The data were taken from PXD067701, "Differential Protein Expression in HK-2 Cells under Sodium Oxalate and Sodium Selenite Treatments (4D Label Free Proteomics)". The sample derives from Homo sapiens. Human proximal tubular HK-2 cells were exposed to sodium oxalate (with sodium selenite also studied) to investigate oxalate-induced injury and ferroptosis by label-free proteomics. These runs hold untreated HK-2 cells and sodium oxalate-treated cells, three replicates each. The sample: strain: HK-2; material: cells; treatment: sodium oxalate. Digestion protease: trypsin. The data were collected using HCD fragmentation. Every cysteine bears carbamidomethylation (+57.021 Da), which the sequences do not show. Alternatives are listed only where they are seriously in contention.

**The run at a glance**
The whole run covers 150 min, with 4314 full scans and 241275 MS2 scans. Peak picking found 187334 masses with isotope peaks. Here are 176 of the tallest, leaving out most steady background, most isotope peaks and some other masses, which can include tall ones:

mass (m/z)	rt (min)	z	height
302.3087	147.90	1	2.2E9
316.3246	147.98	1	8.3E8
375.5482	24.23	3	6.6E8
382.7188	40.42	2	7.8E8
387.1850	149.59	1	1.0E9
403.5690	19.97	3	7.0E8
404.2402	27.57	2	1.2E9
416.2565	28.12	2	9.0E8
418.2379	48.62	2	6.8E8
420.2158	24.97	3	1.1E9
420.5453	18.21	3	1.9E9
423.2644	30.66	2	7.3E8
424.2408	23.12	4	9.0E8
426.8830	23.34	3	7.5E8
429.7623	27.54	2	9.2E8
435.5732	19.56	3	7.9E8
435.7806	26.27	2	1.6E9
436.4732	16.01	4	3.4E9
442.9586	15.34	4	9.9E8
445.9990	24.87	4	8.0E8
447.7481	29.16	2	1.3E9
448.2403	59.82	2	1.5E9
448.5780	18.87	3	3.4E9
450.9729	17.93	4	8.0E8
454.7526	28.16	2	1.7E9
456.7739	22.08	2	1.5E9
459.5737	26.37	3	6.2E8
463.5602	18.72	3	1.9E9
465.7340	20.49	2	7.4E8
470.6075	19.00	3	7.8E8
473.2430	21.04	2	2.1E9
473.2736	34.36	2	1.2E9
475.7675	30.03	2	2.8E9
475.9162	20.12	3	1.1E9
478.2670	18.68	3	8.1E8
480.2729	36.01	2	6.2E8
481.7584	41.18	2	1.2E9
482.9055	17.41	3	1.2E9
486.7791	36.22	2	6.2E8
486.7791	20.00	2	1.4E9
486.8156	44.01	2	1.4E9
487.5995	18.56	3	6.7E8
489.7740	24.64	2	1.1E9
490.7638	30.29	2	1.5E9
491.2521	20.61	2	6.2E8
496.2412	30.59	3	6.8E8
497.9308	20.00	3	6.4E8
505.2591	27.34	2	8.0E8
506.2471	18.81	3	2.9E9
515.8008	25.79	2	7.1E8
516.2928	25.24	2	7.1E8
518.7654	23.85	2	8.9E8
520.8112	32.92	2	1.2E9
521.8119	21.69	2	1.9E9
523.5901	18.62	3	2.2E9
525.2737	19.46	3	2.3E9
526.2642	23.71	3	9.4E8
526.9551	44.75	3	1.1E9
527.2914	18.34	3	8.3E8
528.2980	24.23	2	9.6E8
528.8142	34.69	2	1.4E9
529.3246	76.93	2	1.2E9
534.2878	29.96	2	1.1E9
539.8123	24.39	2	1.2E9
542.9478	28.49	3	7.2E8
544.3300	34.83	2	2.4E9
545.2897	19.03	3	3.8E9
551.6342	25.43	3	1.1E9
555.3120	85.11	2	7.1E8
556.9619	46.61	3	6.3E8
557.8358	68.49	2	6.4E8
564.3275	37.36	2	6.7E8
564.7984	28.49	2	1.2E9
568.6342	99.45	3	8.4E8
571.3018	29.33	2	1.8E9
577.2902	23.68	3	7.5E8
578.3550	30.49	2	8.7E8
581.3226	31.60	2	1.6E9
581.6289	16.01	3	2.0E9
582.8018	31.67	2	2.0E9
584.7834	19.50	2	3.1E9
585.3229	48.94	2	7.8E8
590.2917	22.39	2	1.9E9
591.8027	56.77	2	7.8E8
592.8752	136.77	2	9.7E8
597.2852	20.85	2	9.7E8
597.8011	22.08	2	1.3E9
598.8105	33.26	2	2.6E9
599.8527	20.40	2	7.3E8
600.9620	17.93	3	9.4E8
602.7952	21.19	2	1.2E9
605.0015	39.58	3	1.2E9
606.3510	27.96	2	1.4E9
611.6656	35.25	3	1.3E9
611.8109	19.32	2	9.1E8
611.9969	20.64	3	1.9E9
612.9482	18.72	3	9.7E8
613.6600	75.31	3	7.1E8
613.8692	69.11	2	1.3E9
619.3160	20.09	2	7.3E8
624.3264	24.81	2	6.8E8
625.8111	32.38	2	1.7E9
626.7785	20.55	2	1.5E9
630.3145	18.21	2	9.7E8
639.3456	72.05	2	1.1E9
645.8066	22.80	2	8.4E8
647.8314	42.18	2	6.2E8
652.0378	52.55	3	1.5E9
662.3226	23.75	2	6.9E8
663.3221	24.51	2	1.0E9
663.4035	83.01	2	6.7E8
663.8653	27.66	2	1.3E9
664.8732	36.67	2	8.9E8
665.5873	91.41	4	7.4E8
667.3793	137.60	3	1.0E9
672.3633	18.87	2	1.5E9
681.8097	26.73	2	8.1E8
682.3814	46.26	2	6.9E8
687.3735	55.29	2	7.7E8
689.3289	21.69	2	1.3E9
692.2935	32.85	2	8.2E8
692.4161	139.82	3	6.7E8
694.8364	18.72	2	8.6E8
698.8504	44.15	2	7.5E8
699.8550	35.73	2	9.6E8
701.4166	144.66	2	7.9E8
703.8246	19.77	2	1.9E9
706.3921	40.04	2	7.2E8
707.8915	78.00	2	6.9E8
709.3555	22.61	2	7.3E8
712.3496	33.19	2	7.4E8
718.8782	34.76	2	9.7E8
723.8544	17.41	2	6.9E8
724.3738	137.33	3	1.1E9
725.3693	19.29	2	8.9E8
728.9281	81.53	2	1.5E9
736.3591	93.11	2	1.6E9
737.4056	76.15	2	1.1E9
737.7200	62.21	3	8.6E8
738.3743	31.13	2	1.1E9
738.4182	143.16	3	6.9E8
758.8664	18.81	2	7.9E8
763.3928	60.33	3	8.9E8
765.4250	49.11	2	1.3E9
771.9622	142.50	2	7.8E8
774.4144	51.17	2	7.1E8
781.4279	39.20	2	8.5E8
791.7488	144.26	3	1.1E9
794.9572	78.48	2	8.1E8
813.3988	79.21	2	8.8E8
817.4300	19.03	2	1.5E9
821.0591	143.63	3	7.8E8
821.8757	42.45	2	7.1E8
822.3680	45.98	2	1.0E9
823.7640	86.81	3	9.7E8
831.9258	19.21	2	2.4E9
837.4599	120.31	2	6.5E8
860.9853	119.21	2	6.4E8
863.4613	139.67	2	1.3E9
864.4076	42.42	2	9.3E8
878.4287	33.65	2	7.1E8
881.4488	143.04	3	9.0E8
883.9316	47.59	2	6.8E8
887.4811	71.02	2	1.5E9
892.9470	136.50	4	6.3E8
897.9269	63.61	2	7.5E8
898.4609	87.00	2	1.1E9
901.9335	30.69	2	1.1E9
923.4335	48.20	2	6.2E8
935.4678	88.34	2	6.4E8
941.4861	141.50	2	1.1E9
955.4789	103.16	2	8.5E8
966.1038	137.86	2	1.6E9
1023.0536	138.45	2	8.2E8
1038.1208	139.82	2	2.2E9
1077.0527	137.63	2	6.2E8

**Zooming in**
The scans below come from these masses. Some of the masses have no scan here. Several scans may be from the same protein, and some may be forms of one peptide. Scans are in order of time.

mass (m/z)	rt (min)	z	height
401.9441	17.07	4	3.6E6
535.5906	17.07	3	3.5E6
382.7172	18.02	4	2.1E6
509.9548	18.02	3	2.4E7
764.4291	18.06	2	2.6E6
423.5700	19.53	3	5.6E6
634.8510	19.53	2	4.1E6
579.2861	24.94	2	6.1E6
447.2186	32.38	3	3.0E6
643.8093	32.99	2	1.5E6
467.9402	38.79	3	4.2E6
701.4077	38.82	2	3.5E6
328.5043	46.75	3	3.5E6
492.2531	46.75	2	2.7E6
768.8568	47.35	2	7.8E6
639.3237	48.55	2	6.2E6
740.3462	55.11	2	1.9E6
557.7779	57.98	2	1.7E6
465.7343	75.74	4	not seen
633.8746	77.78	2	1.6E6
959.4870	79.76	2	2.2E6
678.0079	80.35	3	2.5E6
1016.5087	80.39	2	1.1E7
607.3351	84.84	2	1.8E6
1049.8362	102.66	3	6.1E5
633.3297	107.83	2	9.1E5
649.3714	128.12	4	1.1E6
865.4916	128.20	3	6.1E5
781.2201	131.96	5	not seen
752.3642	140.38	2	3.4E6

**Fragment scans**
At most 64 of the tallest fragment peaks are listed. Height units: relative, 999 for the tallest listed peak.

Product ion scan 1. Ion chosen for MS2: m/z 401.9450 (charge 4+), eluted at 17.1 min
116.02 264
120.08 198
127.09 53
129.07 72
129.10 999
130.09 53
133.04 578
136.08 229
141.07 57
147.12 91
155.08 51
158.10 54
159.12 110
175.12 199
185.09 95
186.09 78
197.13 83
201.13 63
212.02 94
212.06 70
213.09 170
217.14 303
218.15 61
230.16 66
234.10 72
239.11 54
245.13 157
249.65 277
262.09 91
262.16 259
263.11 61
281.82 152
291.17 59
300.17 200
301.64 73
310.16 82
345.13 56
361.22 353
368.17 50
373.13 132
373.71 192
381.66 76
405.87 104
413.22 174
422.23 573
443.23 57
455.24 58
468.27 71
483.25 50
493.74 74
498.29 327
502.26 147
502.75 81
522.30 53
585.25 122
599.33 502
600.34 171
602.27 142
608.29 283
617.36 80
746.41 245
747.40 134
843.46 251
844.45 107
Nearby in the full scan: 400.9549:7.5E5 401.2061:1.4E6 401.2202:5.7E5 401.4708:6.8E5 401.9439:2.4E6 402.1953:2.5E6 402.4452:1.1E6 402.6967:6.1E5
Matched peaks: F immonium = 120.08, a1 = 133.04, y1-NH3 = 158.10, y1 = 175.12, int(PD) = 213.09, a2 = 234.10, y2-NH3 = 245.13, y4(2+) = 249.65, b2 = 262.09, y2 = 262.16, y7(3+) = 281.82, y5-H2O(2+) = 291.17, y5(2+) = 300.17, b5(2+) = 301.64, y3 = 361.22, y6(2+) = 373.71, b6(2+) = 381.66, y10(3+) = 405.87, y7-H2O(2+) = 413.22, y7(2+) = 422.23, y8-NH3(2+) = 493.74, y4 = 498.29, y8(2+) = 502.26, b5-NH3 = 585.25, y5 = 599.33, b5 = 602.27, y10(2+) = 608.29, y6 = 746.41, y7 = 843.46
Assignment: CTKPDCPFTHVSR
Reliability: 0.99

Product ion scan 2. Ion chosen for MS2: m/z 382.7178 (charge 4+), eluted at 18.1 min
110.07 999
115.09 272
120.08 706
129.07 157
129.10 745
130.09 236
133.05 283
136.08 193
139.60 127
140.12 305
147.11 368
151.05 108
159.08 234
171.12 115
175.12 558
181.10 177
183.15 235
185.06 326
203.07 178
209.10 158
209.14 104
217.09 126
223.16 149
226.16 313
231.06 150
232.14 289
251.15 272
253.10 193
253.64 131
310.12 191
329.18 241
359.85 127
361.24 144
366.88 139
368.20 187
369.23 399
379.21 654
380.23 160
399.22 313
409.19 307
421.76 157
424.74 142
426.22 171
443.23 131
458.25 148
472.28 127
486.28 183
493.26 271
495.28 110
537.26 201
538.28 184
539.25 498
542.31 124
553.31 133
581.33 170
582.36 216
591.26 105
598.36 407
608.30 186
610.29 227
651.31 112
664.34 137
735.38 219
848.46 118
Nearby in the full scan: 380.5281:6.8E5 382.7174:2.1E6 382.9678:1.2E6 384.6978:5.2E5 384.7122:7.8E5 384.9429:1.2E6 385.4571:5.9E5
Matched peaks: y1-H2O = 129.10, y1-NH3 = 130.09, y1 = 147.11, b2 = 226.16, y3 = 361.24, y4-H2O = 472.28, y8-H2O(2+) = 486.28, y8(2+) = 495.28
Assignment: KPPTDEELKETIK
Reliability: 0.90

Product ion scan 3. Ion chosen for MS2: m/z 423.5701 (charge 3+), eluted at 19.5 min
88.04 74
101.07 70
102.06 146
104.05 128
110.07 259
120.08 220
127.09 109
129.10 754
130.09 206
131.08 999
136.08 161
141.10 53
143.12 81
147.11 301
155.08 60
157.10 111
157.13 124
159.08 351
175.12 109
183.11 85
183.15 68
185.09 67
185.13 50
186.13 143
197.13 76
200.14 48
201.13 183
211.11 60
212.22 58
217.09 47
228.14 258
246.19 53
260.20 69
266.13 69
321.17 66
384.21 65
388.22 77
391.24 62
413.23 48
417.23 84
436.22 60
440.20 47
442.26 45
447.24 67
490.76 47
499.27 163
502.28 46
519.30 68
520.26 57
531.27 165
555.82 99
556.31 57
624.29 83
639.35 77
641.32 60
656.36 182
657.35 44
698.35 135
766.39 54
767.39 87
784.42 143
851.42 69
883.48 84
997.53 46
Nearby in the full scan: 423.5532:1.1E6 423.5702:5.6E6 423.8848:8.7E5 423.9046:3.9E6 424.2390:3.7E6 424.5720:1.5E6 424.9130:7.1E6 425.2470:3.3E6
Matched peaks: Q immonium = 101.07, M immonium = 104.05, H immonium = 110.07, y1-H2O = 129.10, y1-NH3 = 130.09, a2 = 131.08, y1 = 147.11, int(AL-CO) = 157.13, b2 = 159.08, int(AL) = 185.13, int(LN-CO) = 200.14, int(LN) = 228.14, y2 = 260.20, int(QH) = 266.13, y6-NH3(2+) = 384.21, y3 = 391.24, y8-NH3(2+) = 490.76, y8(2+) = 499.27, y4 = 519.30, y9(2+) = 555.82, y5 = 656.36, y6-NH3 = 767.39, y6 = 784.42, y7 = 883.48, y8 = 997.53
Assignment: SALNVQHQMLK
Reliability: 0.99

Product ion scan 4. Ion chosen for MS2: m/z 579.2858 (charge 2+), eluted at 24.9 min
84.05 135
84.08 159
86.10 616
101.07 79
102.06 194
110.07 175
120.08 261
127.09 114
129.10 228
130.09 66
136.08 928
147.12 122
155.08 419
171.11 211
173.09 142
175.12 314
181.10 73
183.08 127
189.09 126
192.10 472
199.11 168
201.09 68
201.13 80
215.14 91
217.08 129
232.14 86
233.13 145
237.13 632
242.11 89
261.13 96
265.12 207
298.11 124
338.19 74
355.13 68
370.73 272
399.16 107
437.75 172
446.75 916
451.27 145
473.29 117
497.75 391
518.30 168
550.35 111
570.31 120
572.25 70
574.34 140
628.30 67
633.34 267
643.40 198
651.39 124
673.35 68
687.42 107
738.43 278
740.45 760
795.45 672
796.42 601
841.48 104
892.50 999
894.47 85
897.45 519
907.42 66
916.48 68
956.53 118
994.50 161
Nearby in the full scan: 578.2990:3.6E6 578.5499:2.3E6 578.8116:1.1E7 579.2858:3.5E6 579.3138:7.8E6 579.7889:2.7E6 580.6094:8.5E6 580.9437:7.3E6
Matched peaks: E-H2O immonium = 84.05, L/I immonium = 86.10, E immonium = 102.06, Y immonium = 136.08, y1 = 175.12, a2 = 233.13, b2 = 261.13, y8(2+) = 497.75, y4 = 518.30, y5 = 633.34, y7 = 897.45, y8 = 994.50
Assignment: YPTYDLTER
Reliability: 0.60
Other candidates: something unlisted (prob. 0.40)

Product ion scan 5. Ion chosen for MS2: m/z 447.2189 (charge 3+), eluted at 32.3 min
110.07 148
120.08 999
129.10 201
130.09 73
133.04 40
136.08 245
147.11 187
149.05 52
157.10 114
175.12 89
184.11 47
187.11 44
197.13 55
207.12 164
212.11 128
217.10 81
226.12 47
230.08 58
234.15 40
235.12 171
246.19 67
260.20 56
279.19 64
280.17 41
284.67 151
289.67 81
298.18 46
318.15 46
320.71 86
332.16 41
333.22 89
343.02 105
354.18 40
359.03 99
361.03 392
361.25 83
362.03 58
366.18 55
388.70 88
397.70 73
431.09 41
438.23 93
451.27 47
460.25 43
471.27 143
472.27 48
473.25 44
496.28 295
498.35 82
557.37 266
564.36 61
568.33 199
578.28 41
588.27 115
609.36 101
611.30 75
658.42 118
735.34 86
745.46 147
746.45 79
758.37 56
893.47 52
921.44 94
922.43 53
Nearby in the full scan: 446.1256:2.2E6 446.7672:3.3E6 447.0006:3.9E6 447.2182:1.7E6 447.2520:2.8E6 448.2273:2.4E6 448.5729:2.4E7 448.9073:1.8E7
Matched peaks: H immonium = 110.07, F immonium = 120.08, Y immonium = 136.08, a2 = 157.10, y1 = 175.12, y8(2+) = 578.28, y4 = 611.30, y5 = 758.37, y6 = 921.44
Assignment: SPPHYFYWSR
Reliability: 0.80
Other candidates: something unlisted (prob. 0.20)

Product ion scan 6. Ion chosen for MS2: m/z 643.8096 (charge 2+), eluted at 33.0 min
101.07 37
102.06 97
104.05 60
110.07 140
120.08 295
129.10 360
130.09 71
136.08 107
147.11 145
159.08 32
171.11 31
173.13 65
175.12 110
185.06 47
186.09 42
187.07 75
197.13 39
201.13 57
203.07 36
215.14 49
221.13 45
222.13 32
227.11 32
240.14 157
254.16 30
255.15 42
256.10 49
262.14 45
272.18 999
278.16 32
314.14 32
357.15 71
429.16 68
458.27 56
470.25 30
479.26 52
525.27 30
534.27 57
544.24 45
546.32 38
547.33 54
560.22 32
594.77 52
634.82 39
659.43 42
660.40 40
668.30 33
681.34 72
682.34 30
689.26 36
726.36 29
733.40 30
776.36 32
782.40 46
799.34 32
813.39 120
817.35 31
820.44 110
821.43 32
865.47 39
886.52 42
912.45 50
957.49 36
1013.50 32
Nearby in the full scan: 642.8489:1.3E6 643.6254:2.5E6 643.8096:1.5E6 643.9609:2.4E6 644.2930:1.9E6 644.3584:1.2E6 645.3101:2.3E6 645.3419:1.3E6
Matched peaks: M immonium = 104.05, y1-H2O = 129.10, y1-NH3 = 130.09, Y immonium = 136.08, y1 = 147.11, b2-H2O = 185.06, b2 = 203.07, b3-H2O = 256.10, y2 = 278.16, b4-H2O = 357.15, y10-NH3(2+) = 534.27, y6 = 726.36, y7 = 813.39, y8 = 912.45, y9 = 1013.50
Assignment: DSATVSGYDIMK
Reliability: 0.99

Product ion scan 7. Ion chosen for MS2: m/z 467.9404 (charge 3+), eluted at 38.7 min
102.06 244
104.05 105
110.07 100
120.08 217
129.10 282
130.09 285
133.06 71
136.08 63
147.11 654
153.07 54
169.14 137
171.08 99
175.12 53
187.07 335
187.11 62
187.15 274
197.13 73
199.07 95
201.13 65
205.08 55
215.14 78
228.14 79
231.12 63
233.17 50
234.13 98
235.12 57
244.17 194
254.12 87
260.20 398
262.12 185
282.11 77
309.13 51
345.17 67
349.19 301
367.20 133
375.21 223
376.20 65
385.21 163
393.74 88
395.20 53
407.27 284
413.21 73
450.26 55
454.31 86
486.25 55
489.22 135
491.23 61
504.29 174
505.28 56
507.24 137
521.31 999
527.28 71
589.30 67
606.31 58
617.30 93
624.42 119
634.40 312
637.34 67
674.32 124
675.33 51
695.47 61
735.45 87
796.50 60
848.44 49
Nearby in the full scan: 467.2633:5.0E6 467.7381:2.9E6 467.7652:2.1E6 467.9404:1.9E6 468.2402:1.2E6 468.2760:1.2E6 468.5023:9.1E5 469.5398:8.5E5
Matched peaks: H immonium = 110.07, y1-H2O = 129.10, y1-NH3 = 130.09, y1 = 147.11, y2 = 244.17, b6(2+) = 254.12, b4 = 309.13, b8-H2O(2+) = 345.17, y4 = 454.31, b6-H2O = 489.22, b6 = 507.24, b7 = 606.31, y6 = 624.42, y7 = 695.47, y8 = 796.50
Assignment: HGGGPTVTAGLPLPK
Reliability: 0.99

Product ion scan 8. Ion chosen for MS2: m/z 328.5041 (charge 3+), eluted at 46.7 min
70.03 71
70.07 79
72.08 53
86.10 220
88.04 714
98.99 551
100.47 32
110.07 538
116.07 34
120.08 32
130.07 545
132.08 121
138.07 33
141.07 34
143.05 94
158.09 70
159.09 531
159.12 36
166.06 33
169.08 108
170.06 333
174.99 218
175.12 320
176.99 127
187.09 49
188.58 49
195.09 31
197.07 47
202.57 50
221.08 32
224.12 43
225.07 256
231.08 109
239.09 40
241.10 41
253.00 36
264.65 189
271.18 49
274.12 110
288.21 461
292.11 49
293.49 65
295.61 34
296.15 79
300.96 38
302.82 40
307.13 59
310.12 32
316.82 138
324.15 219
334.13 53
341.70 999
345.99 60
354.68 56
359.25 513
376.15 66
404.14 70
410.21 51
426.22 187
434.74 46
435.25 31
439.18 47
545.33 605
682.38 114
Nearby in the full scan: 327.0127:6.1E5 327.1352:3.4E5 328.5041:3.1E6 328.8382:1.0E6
Matched peaks: L/I immonium = 86.10, a1 = 88.04, H immonium = 110.07, y1-NH3 = 158.09, W immonium = 159.09, y1 = 175.12, y4-NH3(2+) = 264.65, y2-NH3 = 271.18, a2 = 274.12, y2 = 288.21, y5(2+) = 341.70, y3 = 359.25, y6-NH3(2+) = 426.22, y6(2+) = 434.74, b3 = 439.18, y4 = 545.33
Assignment: DWHWALR
Reliability: 0.99

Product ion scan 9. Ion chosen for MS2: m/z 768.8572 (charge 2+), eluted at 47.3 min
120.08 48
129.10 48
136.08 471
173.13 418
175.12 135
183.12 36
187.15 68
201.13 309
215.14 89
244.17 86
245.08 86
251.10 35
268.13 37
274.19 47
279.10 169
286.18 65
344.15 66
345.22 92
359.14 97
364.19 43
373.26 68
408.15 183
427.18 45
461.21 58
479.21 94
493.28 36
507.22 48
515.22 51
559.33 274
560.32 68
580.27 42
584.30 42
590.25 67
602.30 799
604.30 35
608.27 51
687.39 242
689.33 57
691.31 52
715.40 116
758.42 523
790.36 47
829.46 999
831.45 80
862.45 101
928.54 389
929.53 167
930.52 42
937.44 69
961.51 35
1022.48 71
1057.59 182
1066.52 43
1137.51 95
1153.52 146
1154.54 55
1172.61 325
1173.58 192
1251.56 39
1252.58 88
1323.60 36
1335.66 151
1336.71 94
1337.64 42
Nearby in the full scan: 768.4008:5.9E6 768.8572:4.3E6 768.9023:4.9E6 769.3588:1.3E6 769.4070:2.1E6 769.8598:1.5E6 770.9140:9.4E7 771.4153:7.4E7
Matched peaks: F immonium = 120.08, y1-H2O = 129.10, y2 = 244.17, b3-H2O = 268.13, y3 = 345.22, b5 = 515.22, y5-H2O = 584.30, y5 = 602.30, y6 = 715.40, y7 = 862.45, y8 = 1022.48, y9 = 1137.51, y10 = 1251.56
Assignment: GDLNDCFIPCTPK
Reliability: 0.90
Looks chimeric with: SLYDEVAAQGEVVR/2 at m/z 768.40, with y1 = 175.12, b2 = 201.13, y2 = 274.19, b3 = 364.19, y3 = 373.26, y5 = 559.33, b5 = 608.27, y6 = 687.39, y7 = 758.42, y8 = 829.46, y12 = 1335.66

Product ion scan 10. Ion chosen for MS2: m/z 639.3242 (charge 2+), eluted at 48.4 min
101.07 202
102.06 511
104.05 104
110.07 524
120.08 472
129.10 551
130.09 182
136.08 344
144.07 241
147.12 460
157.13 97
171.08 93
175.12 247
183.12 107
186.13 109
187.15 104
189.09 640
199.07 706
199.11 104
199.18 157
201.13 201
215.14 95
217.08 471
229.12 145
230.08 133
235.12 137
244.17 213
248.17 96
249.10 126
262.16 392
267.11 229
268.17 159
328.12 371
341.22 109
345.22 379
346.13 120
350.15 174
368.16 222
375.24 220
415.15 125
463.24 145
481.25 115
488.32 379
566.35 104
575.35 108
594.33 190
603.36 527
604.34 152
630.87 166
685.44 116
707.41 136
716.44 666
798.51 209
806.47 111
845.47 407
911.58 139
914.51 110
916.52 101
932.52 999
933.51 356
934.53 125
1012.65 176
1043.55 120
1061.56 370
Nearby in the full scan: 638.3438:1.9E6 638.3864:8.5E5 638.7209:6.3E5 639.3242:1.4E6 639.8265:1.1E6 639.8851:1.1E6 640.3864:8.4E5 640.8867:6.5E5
Matched peaks: E immonium = 102.06, y1 = 175.12, int(IS-H2O) = 183.12, a2 = 189.09, b2-H2O = 199.07, int(IS) = 201.13, b2 = 217.08, int(LD) = 229.12, y2 = 262.16, b3-H2O = 328.12, b3 = 346.13, y3 = 375.24, b4-H2O = 415.15, y4 = 488.32, y5 = 603.36, y6 = 716.44, y7 = 845.47, y8-H2O = 914.51, y8 = 932.52, y9-H2O = 1043.55, y9 = 1061.56
Assignment: DTESELDLISR
Reliability: 0.99

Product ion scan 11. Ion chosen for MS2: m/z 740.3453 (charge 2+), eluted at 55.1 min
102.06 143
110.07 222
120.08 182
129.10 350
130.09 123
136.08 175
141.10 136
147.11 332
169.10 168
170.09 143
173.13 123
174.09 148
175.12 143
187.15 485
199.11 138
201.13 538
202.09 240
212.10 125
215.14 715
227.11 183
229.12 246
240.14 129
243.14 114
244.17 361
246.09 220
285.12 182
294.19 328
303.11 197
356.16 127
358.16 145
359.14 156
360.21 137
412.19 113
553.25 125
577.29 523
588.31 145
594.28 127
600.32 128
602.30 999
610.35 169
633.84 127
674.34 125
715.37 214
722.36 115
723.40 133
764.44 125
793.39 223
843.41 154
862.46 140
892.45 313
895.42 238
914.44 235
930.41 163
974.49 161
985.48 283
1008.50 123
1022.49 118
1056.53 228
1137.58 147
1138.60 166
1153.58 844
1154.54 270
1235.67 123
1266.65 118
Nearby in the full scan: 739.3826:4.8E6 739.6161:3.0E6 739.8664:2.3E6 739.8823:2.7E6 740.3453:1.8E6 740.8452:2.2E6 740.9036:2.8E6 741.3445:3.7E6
Relative to scan 9, the neutral mass is about 57.02 Da lighter. The peaks in common include that scan's y2, y5, y7 and y8.
Matched peaks: F immonium = 120.08, y1-H2O = 129.10, y1-NH3 = 130.09, y1 = 147.11, a2 = 201.13, b2 = 229.12, y2 = 244.17, y5 = 602.30, y7 = 862.46, y8 = 1022.49
Assignment: DLNDCFIPCTPK
Reliability: 0.99

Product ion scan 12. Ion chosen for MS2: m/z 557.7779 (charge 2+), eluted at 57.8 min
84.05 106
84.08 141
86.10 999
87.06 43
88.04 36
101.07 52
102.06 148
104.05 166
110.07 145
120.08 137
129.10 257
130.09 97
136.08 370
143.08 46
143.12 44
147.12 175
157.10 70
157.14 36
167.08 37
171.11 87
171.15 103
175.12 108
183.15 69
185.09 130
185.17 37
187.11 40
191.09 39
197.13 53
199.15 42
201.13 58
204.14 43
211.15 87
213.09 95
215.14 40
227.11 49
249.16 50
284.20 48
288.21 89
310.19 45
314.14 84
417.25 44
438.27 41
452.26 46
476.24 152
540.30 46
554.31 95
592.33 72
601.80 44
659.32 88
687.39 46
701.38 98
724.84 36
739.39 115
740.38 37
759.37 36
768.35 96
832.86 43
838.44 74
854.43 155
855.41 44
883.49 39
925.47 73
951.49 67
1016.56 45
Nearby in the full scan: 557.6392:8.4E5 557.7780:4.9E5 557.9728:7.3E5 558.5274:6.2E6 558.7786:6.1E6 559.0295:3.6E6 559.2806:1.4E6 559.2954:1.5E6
Matched peaks: N immonium = 87.06, D immonium = 88.04, F immonium = 120.08, Y immonium = 136.08, y1 = 175.12, y8(2+) = 476.24, y5 = 592.33, y6 = 739.39, y7 = 854.43, y8 = 951.49
Assignment: YPDFNFVGR
Reliability: 0.90

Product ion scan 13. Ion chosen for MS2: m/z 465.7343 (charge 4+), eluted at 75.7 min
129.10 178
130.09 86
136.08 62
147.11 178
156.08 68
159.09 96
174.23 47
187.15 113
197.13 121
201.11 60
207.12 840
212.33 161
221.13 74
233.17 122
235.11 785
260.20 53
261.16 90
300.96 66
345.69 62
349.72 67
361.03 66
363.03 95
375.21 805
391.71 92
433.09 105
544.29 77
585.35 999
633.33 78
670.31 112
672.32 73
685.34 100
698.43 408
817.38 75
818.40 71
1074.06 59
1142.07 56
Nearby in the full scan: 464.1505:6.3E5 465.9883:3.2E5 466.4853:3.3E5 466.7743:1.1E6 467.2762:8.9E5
Matched peaks: none made
Assignment: none found

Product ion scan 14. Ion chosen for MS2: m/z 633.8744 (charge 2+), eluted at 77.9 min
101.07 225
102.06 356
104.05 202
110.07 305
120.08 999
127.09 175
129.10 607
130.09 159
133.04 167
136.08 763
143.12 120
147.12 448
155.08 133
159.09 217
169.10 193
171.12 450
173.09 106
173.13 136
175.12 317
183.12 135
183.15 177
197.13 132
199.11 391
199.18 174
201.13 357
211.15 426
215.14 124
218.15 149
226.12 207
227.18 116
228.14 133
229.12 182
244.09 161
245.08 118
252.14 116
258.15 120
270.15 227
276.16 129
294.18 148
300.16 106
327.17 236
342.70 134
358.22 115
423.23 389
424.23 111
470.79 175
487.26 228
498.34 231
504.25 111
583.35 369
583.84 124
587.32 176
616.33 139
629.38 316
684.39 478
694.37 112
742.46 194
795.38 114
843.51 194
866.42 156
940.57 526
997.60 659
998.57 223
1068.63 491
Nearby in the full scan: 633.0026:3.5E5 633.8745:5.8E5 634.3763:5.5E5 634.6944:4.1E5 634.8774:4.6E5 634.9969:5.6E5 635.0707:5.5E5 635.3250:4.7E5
Matched peaks: M immonium = 104.05, a2 = 171.12, y1 = 175.12, b2 = 199.11, int(PAG) = 226.12, b3-H2O = 252.14, b3 = 270.15, b4 = 327.17, b5 = 424.23, y8(2+) = 470.79, y4 = 498.34, y11(2+) = 583.35, y5 = 629.38, y6 = 742.46, y7 = 843.51, y8 = 940.57, y9 = 997.60, y10 = 1068.63
Assignment: TPAGPTIMPLIR
Reliability: 0.99

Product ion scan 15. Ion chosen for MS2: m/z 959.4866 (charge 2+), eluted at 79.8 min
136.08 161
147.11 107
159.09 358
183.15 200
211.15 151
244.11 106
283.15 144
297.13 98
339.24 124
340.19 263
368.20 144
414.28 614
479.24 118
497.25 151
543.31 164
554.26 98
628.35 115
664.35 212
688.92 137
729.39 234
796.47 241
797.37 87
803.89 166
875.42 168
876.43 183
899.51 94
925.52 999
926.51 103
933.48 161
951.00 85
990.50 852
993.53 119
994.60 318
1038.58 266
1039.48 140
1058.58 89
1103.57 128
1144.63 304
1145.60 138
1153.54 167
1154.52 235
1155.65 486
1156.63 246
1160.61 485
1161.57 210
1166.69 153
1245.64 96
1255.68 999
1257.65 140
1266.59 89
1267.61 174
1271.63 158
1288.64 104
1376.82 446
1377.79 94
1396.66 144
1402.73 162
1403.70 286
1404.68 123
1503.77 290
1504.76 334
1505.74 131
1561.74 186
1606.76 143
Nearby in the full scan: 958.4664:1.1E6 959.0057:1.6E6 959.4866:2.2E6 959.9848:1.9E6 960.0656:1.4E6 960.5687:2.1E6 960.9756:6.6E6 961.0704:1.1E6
Matched peaks: y1 = 147.11, W immonium = 159.09, y4 = 414.28, b5-H2O = 497.25, y5 = 543.31, y7 = 729.39, b8-H2O = 797.37, y8 = 876.43, y9 = 933.48, y10 = 990.50, y11 = 1103.57, y12 = 1160.61, y13-NH3 = 1271.63, y13 = 1288.64, y14 = 1403.70, y15 = 1504.76, y16 = 1561.74
Assignment: IGWGTDQGIGGFGEEPGIK
Reliability: 0.99

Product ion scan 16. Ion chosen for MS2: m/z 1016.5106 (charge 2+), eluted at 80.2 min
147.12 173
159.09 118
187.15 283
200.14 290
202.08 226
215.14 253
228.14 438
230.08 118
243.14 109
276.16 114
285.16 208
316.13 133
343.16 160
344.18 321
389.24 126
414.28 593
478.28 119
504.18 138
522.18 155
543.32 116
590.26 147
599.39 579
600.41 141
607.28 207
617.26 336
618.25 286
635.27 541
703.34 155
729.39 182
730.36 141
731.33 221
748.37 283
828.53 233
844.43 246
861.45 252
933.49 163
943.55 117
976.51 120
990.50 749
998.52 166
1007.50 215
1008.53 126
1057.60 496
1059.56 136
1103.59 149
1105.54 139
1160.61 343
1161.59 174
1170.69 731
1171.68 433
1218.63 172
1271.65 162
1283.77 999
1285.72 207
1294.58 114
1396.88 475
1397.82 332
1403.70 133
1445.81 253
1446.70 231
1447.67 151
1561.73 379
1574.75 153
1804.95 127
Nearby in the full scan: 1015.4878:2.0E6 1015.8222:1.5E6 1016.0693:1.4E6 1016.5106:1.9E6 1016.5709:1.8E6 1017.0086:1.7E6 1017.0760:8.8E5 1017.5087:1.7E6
Compared with scan 15, the neutral mass is about 114.05 Da heavier. Shared peaks include that scan's y1, y4, y7, y9, y10, y11, y12 and y14.
Matched peaks: y1 = 147.12, W immonium = 159.09, a2 = 200.14, b2 = 228.14, b3 = 285.16, y4 = 414.28, y5 = 543.32, y7 = 729.39, y9 = 933.49, y10 = 990.50, prec-H2O(2+) = 1007.50, y11 = 1103.59, y12 = 1160.61, y13-NH3 = 1271.65, y14 = 1403.70
Assignment: NIGWGTDQGIGGFGEEPGIK
Reliability: 0.99

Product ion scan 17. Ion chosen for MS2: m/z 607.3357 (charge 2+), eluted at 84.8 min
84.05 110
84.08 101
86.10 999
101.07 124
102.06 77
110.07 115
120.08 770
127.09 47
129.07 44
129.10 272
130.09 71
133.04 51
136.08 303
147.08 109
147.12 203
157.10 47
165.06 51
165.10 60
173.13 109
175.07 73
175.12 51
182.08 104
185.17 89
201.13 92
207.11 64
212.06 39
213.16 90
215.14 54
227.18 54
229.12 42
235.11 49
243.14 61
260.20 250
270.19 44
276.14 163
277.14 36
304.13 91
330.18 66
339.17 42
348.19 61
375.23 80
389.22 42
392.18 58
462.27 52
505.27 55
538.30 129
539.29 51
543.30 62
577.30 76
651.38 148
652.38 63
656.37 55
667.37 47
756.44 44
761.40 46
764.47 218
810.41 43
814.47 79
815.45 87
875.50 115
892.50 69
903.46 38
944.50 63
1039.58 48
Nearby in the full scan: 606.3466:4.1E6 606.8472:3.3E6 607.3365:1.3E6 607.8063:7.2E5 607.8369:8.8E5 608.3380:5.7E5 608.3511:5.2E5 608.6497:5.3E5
Matched peaks: Q-NH3 immonium = 84.05, K-NH3 immonium = 84.08, L/I immonium = 86.10, Q immonium = 101.07, F immonium = 120.08, y1-H2O = 129.10, y1-NH3 = 130.09, Y immonium = 136.08, a2 = 147.08, y1 = 147.12, b2 = 175.07, int(DL-CO) = 201.13, int(SF-CO) = 207.11, int(LL) = 227.18, int(DL) = 229.12, int(SF) = 235.11, y2 = 260.20, int(FQ) = 276.14, b3-H2O = 304.13, y3 = 375.23, int(LYD) = 392.18, int(LLYD) = 505.27, y4 = 538.30, y5 = 651.38, y6 = 764.47, y7-NH3 = 875.50
Assignment: SSFQLLYDLK
Reliability: 0.99

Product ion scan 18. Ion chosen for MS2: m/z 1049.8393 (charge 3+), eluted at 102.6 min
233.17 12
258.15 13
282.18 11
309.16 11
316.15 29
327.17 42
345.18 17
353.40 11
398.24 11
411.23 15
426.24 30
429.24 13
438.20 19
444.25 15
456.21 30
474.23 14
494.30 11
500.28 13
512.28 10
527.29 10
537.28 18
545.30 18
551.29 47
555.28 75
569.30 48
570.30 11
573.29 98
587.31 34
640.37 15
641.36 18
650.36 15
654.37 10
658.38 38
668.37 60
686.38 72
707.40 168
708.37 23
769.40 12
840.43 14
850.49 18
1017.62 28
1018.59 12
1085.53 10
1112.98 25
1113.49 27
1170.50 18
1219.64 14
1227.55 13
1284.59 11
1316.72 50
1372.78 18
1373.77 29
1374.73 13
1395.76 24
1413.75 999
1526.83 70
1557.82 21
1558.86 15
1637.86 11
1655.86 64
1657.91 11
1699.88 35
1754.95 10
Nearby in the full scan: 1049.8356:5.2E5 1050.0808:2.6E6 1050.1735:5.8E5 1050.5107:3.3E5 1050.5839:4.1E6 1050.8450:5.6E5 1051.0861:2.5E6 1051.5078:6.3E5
Matched peaks: a2 = 233.17, y6 = 654.37, y7 = 769.40, y8 = 840.43, y10 = 1085.53, y21(2+) = 1112.98, y22(2+) = 1170.50
Assignment: FLSYALIDPTHEGTAEGMENMADAVTHAR
Reliability: 0.60
Other candidates: something unlisted (prob. 0.40)

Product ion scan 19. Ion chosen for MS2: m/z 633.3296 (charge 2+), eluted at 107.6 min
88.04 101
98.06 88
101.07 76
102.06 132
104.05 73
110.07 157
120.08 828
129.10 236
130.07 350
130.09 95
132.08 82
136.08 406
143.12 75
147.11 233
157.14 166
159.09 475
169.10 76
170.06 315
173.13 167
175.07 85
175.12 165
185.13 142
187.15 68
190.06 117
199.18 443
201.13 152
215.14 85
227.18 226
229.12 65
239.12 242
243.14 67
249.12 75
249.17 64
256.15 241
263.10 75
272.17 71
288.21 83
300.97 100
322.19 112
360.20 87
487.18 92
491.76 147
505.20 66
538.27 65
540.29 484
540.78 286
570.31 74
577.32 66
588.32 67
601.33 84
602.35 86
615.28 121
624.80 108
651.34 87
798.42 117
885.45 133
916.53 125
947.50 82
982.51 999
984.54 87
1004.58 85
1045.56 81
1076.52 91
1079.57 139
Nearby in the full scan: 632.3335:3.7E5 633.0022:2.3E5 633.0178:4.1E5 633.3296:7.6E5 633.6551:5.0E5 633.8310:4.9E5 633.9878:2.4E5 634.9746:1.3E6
Matched peaks: E immonium = 102.06, F immonium = 120.08, W immonium = 159.09, y1 = 175.12, a2 = 256.15, y2 = 322.19, y8(2+) = 491.76, y4 = 538.27, y9(2+) = 540.29, y6 = 798.42, y7 = 885.45, y8 = 982.51, y9 = 1079.57
Assignment: WPPSFLSEFR
Reliability: 0.99

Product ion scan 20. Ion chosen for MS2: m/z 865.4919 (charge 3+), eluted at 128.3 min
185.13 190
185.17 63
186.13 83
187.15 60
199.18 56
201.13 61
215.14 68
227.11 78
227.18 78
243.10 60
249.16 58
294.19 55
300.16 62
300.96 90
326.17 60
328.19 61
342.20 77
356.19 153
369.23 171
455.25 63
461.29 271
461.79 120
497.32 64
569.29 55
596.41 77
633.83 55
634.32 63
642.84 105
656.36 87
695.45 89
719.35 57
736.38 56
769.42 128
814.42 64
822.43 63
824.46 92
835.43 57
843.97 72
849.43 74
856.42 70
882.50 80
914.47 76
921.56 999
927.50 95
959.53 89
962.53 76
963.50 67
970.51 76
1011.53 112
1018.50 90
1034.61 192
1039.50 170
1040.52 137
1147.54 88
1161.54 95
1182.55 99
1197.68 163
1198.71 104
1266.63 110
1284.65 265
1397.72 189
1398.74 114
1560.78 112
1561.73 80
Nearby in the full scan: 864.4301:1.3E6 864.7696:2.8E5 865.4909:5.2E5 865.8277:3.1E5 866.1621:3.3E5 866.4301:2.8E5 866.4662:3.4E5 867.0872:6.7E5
Matched peaks: y4(2+) = 249.16, y3 = 369.23, y4 = 497.32, b10-H2O(2+) = 569.29, b11-H2O(2+) = 633.83, b11(2+) = 642.84, y6 = 695.45, b6 = 769.42, b7 = 882.50, y8 = 921.56, b8 = 1011.53, y9 = 1034.61, y10 = 1197.68, b11-H2O = 1266.63, b11 = 1284.65, b12 = 1397.72, b13 = 1560.78
Assignment: LYLHELLEGSEIYLPEVVKPPR
Reliability: 0.90

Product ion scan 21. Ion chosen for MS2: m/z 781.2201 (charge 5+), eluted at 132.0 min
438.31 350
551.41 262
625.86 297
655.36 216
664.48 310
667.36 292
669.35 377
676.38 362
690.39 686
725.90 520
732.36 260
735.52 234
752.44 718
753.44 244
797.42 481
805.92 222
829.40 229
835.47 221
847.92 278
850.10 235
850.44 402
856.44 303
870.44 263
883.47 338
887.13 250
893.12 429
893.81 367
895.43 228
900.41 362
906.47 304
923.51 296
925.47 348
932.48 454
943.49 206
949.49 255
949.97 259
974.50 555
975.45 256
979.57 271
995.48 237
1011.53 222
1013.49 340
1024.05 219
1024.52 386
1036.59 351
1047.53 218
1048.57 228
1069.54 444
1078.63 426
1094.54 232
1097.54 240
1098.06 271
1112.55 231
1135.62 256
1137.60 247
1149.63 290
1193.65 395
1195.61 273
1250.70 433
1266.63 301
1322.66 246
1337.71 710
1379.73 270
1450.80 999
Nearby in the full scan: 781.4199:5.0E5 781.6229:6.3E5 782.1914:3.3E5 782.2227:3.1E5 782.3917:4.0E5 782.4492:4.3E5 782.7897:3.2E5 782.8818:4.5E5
Matched peaks: b12-NH3(2+) = 669.35, b7 = 752.44, y23(3+) = 797.42, y25(3+) = 850.10, y25(3+) M+1 = 850.44, y17(2+) = 870.44, b8 = 883.47, y26(3+) = 893.12, y9 = 932.48, y19(2+) = 974.50, b9 = 1011.53, y20(2+) = 1024.05, y10 = 1069.54, y21(2+) = 1097.54, y23(2+) = 1195.61
Assignment: DAIKPNLMQTLEGTPVFVHAGPFANIAHGNSSIIADR
Reliability: 0.90

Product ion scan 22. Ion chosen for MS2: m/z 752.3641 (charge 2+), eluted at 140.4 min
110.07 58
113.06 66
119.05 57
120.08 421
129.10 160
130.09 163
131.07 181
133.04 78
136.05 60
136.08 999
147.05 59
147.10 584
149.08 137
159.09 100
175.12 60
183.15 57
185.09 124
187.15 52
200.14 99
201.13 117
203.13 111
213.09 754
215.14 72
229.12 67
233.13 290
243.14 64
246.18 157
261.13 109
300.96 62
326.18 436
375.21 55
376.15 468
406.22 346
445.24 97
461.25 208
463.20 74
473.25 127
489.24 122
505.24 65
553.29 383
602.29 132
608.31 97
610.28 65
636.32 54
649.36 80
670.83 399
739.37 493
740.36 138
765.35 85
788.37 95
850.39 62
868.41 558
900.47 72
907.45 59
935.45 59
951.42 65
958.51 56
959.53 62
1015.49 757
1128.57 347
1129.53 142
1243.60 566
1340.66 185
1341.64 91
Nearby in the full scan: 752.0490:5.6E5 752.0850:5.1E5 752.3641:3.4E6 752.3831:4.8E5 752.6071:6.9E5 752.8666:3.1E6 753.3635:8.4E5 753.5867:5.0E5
Matched peaks: F immonium = 120.08, y1-H2O = 129.10, y1-NH3 = 130.09, C(cam) immonium = 133.04, Y immonium = 136.08, W immonium = 159.09, int(PD-CO) = 185.09, int(DL-CO) = 201.13, int(PD) = 213.09, int(DL) = 229.12, a2 = 233.13, y2 = 246.18, b2 = 261.13, int(PDL) = 326.18, b3 = 376.15, y3 = 406.22, a4 = 461.25, int(FEW) = 463.20, b4 = 489.24, y4 = 553.29, int(PDLFE) = 602.29, y10(2+) = 670.83, y5 = 739.37, b6 = 765.35, int(PDLFEW) = 788.37, y6-H2O = 850.39, y6 = 868.41, b7 = 951.42, y7 = 1015.49, y8 = 1128.57, y9 = 1243.60, y10 = 1340.66
Assignment: YPDLFEWFCVK
Reliability: 0.99

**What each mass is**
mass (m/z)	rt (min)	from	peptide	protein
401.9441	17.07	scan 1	CTKPDCPFTHVSR	ZC3H14
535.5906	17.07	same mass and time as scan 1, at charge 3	CTKPDCPFTHVSR	ZC3H14
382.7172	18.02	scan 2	KPPTDEELKETIK	DEK
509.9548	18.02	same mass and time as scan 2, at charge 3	KPPTDEELKETIK	DEK
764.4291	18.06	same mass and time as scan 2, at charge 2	KPPTDEELKETIK	DEK
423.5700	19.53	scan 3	SALNVQHQMLK	GOLIM4
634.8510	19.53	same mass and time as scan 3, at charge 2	SALNVQHQMLK	GOLIM4
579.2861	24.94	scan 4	YPTYDLTER (uncertain)	DEK, if the peptide is right
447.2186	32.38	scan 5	SPPHYFYWSR (uncertain)	HSPG2, if the peptide is right
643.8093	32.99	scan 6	DSATVSGYDIMK	MPRIP
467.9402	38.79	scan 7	HGGGPTVTAGLPLPK	MTHFD1
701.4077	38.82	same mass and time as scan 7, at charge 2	HGGGPTVTAGLPLPK	MTHFD1
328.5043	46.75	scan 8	DWHWALR	SPNS1 (or a close relative)
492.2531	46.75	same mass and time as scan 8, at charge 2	DWHWALR	SPNS1 (or a close relative)
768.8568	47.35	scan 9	GDLNDCFIPCTPK	MTHFD1
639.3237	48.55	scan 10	DTESELDLISR	MTHFD1
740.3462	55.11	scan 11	DLNDCFIPCTPK	MTHFD1
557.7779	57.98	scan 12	YPDFNFVGR	QKI
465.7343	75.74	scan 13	no label	-
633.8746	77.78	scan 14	TPAGPTIMPLIR	QKI
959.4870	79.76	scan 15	IGWGTDQGIGGFGEEPGIK	IER3IP1
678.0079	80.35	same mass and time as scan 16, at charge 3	NIGWGTDQGIGGFGEEPGIK	IER3IP1
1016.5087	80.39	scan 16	NIGWGTDQGIGGFGEEPGIK	IER3IP1
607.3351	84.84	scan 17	SSFQLLYDLK	MTHFD1
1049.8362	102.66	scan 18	FLSYALIDPTHEGTAEGMENMADAVTHAR (uncertain)	GBF1, if the peptide is right
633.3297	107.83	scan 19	WPPSFLSEFR	SPNS1
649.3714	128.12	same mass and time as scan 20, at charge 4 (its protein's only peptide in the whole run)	LYLHELLEGSEIYLPEVVKPPR	VMA12 (rests on one peptide)
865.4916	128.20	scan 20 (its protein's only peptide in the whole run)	LYLHELLEGSEIYLPEVVKPPR	VMA12 (rests on one peptide)
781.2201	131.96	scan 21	DAIKPNLMQTLEGTPVFVHAGPFANIAHGNSSIIADR	MTHFD1
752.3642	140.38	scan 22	YPDLFEWFCVK	CRELD2

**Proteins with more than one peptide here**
- Scans 7, 9, 10, 11, 17 and 21: 6 peptides of C-1-tetrahydrofolate synthase, cytoplasmic (MTHFD1, P11586). These scans cover residues 138-150, 617-653, 707-721, 762-772 and 810-819 of its 935 residues.
- Scans 8 and 19: 2 peptides of Protein spinster homolog 1 (SPNS1, Q9H2V7). These scans cover residues 215-221 and 449-458 of its 528 residues. 1 of the peptides could also come from a close relative.
- Scans 12 and 14: 2 peptides of KH domain-containing RNA-binding protein QKI (QKI, Q96PU8). These scans cover residues 93-101 and 245-256 of its 341 residues.
- Scans 15 and 16: 2 peptides of Immediate early response 3-interacting protein 1 (IER3IP1, Q9Y5U9). These scans cover residues 30-49 of its 82 residues.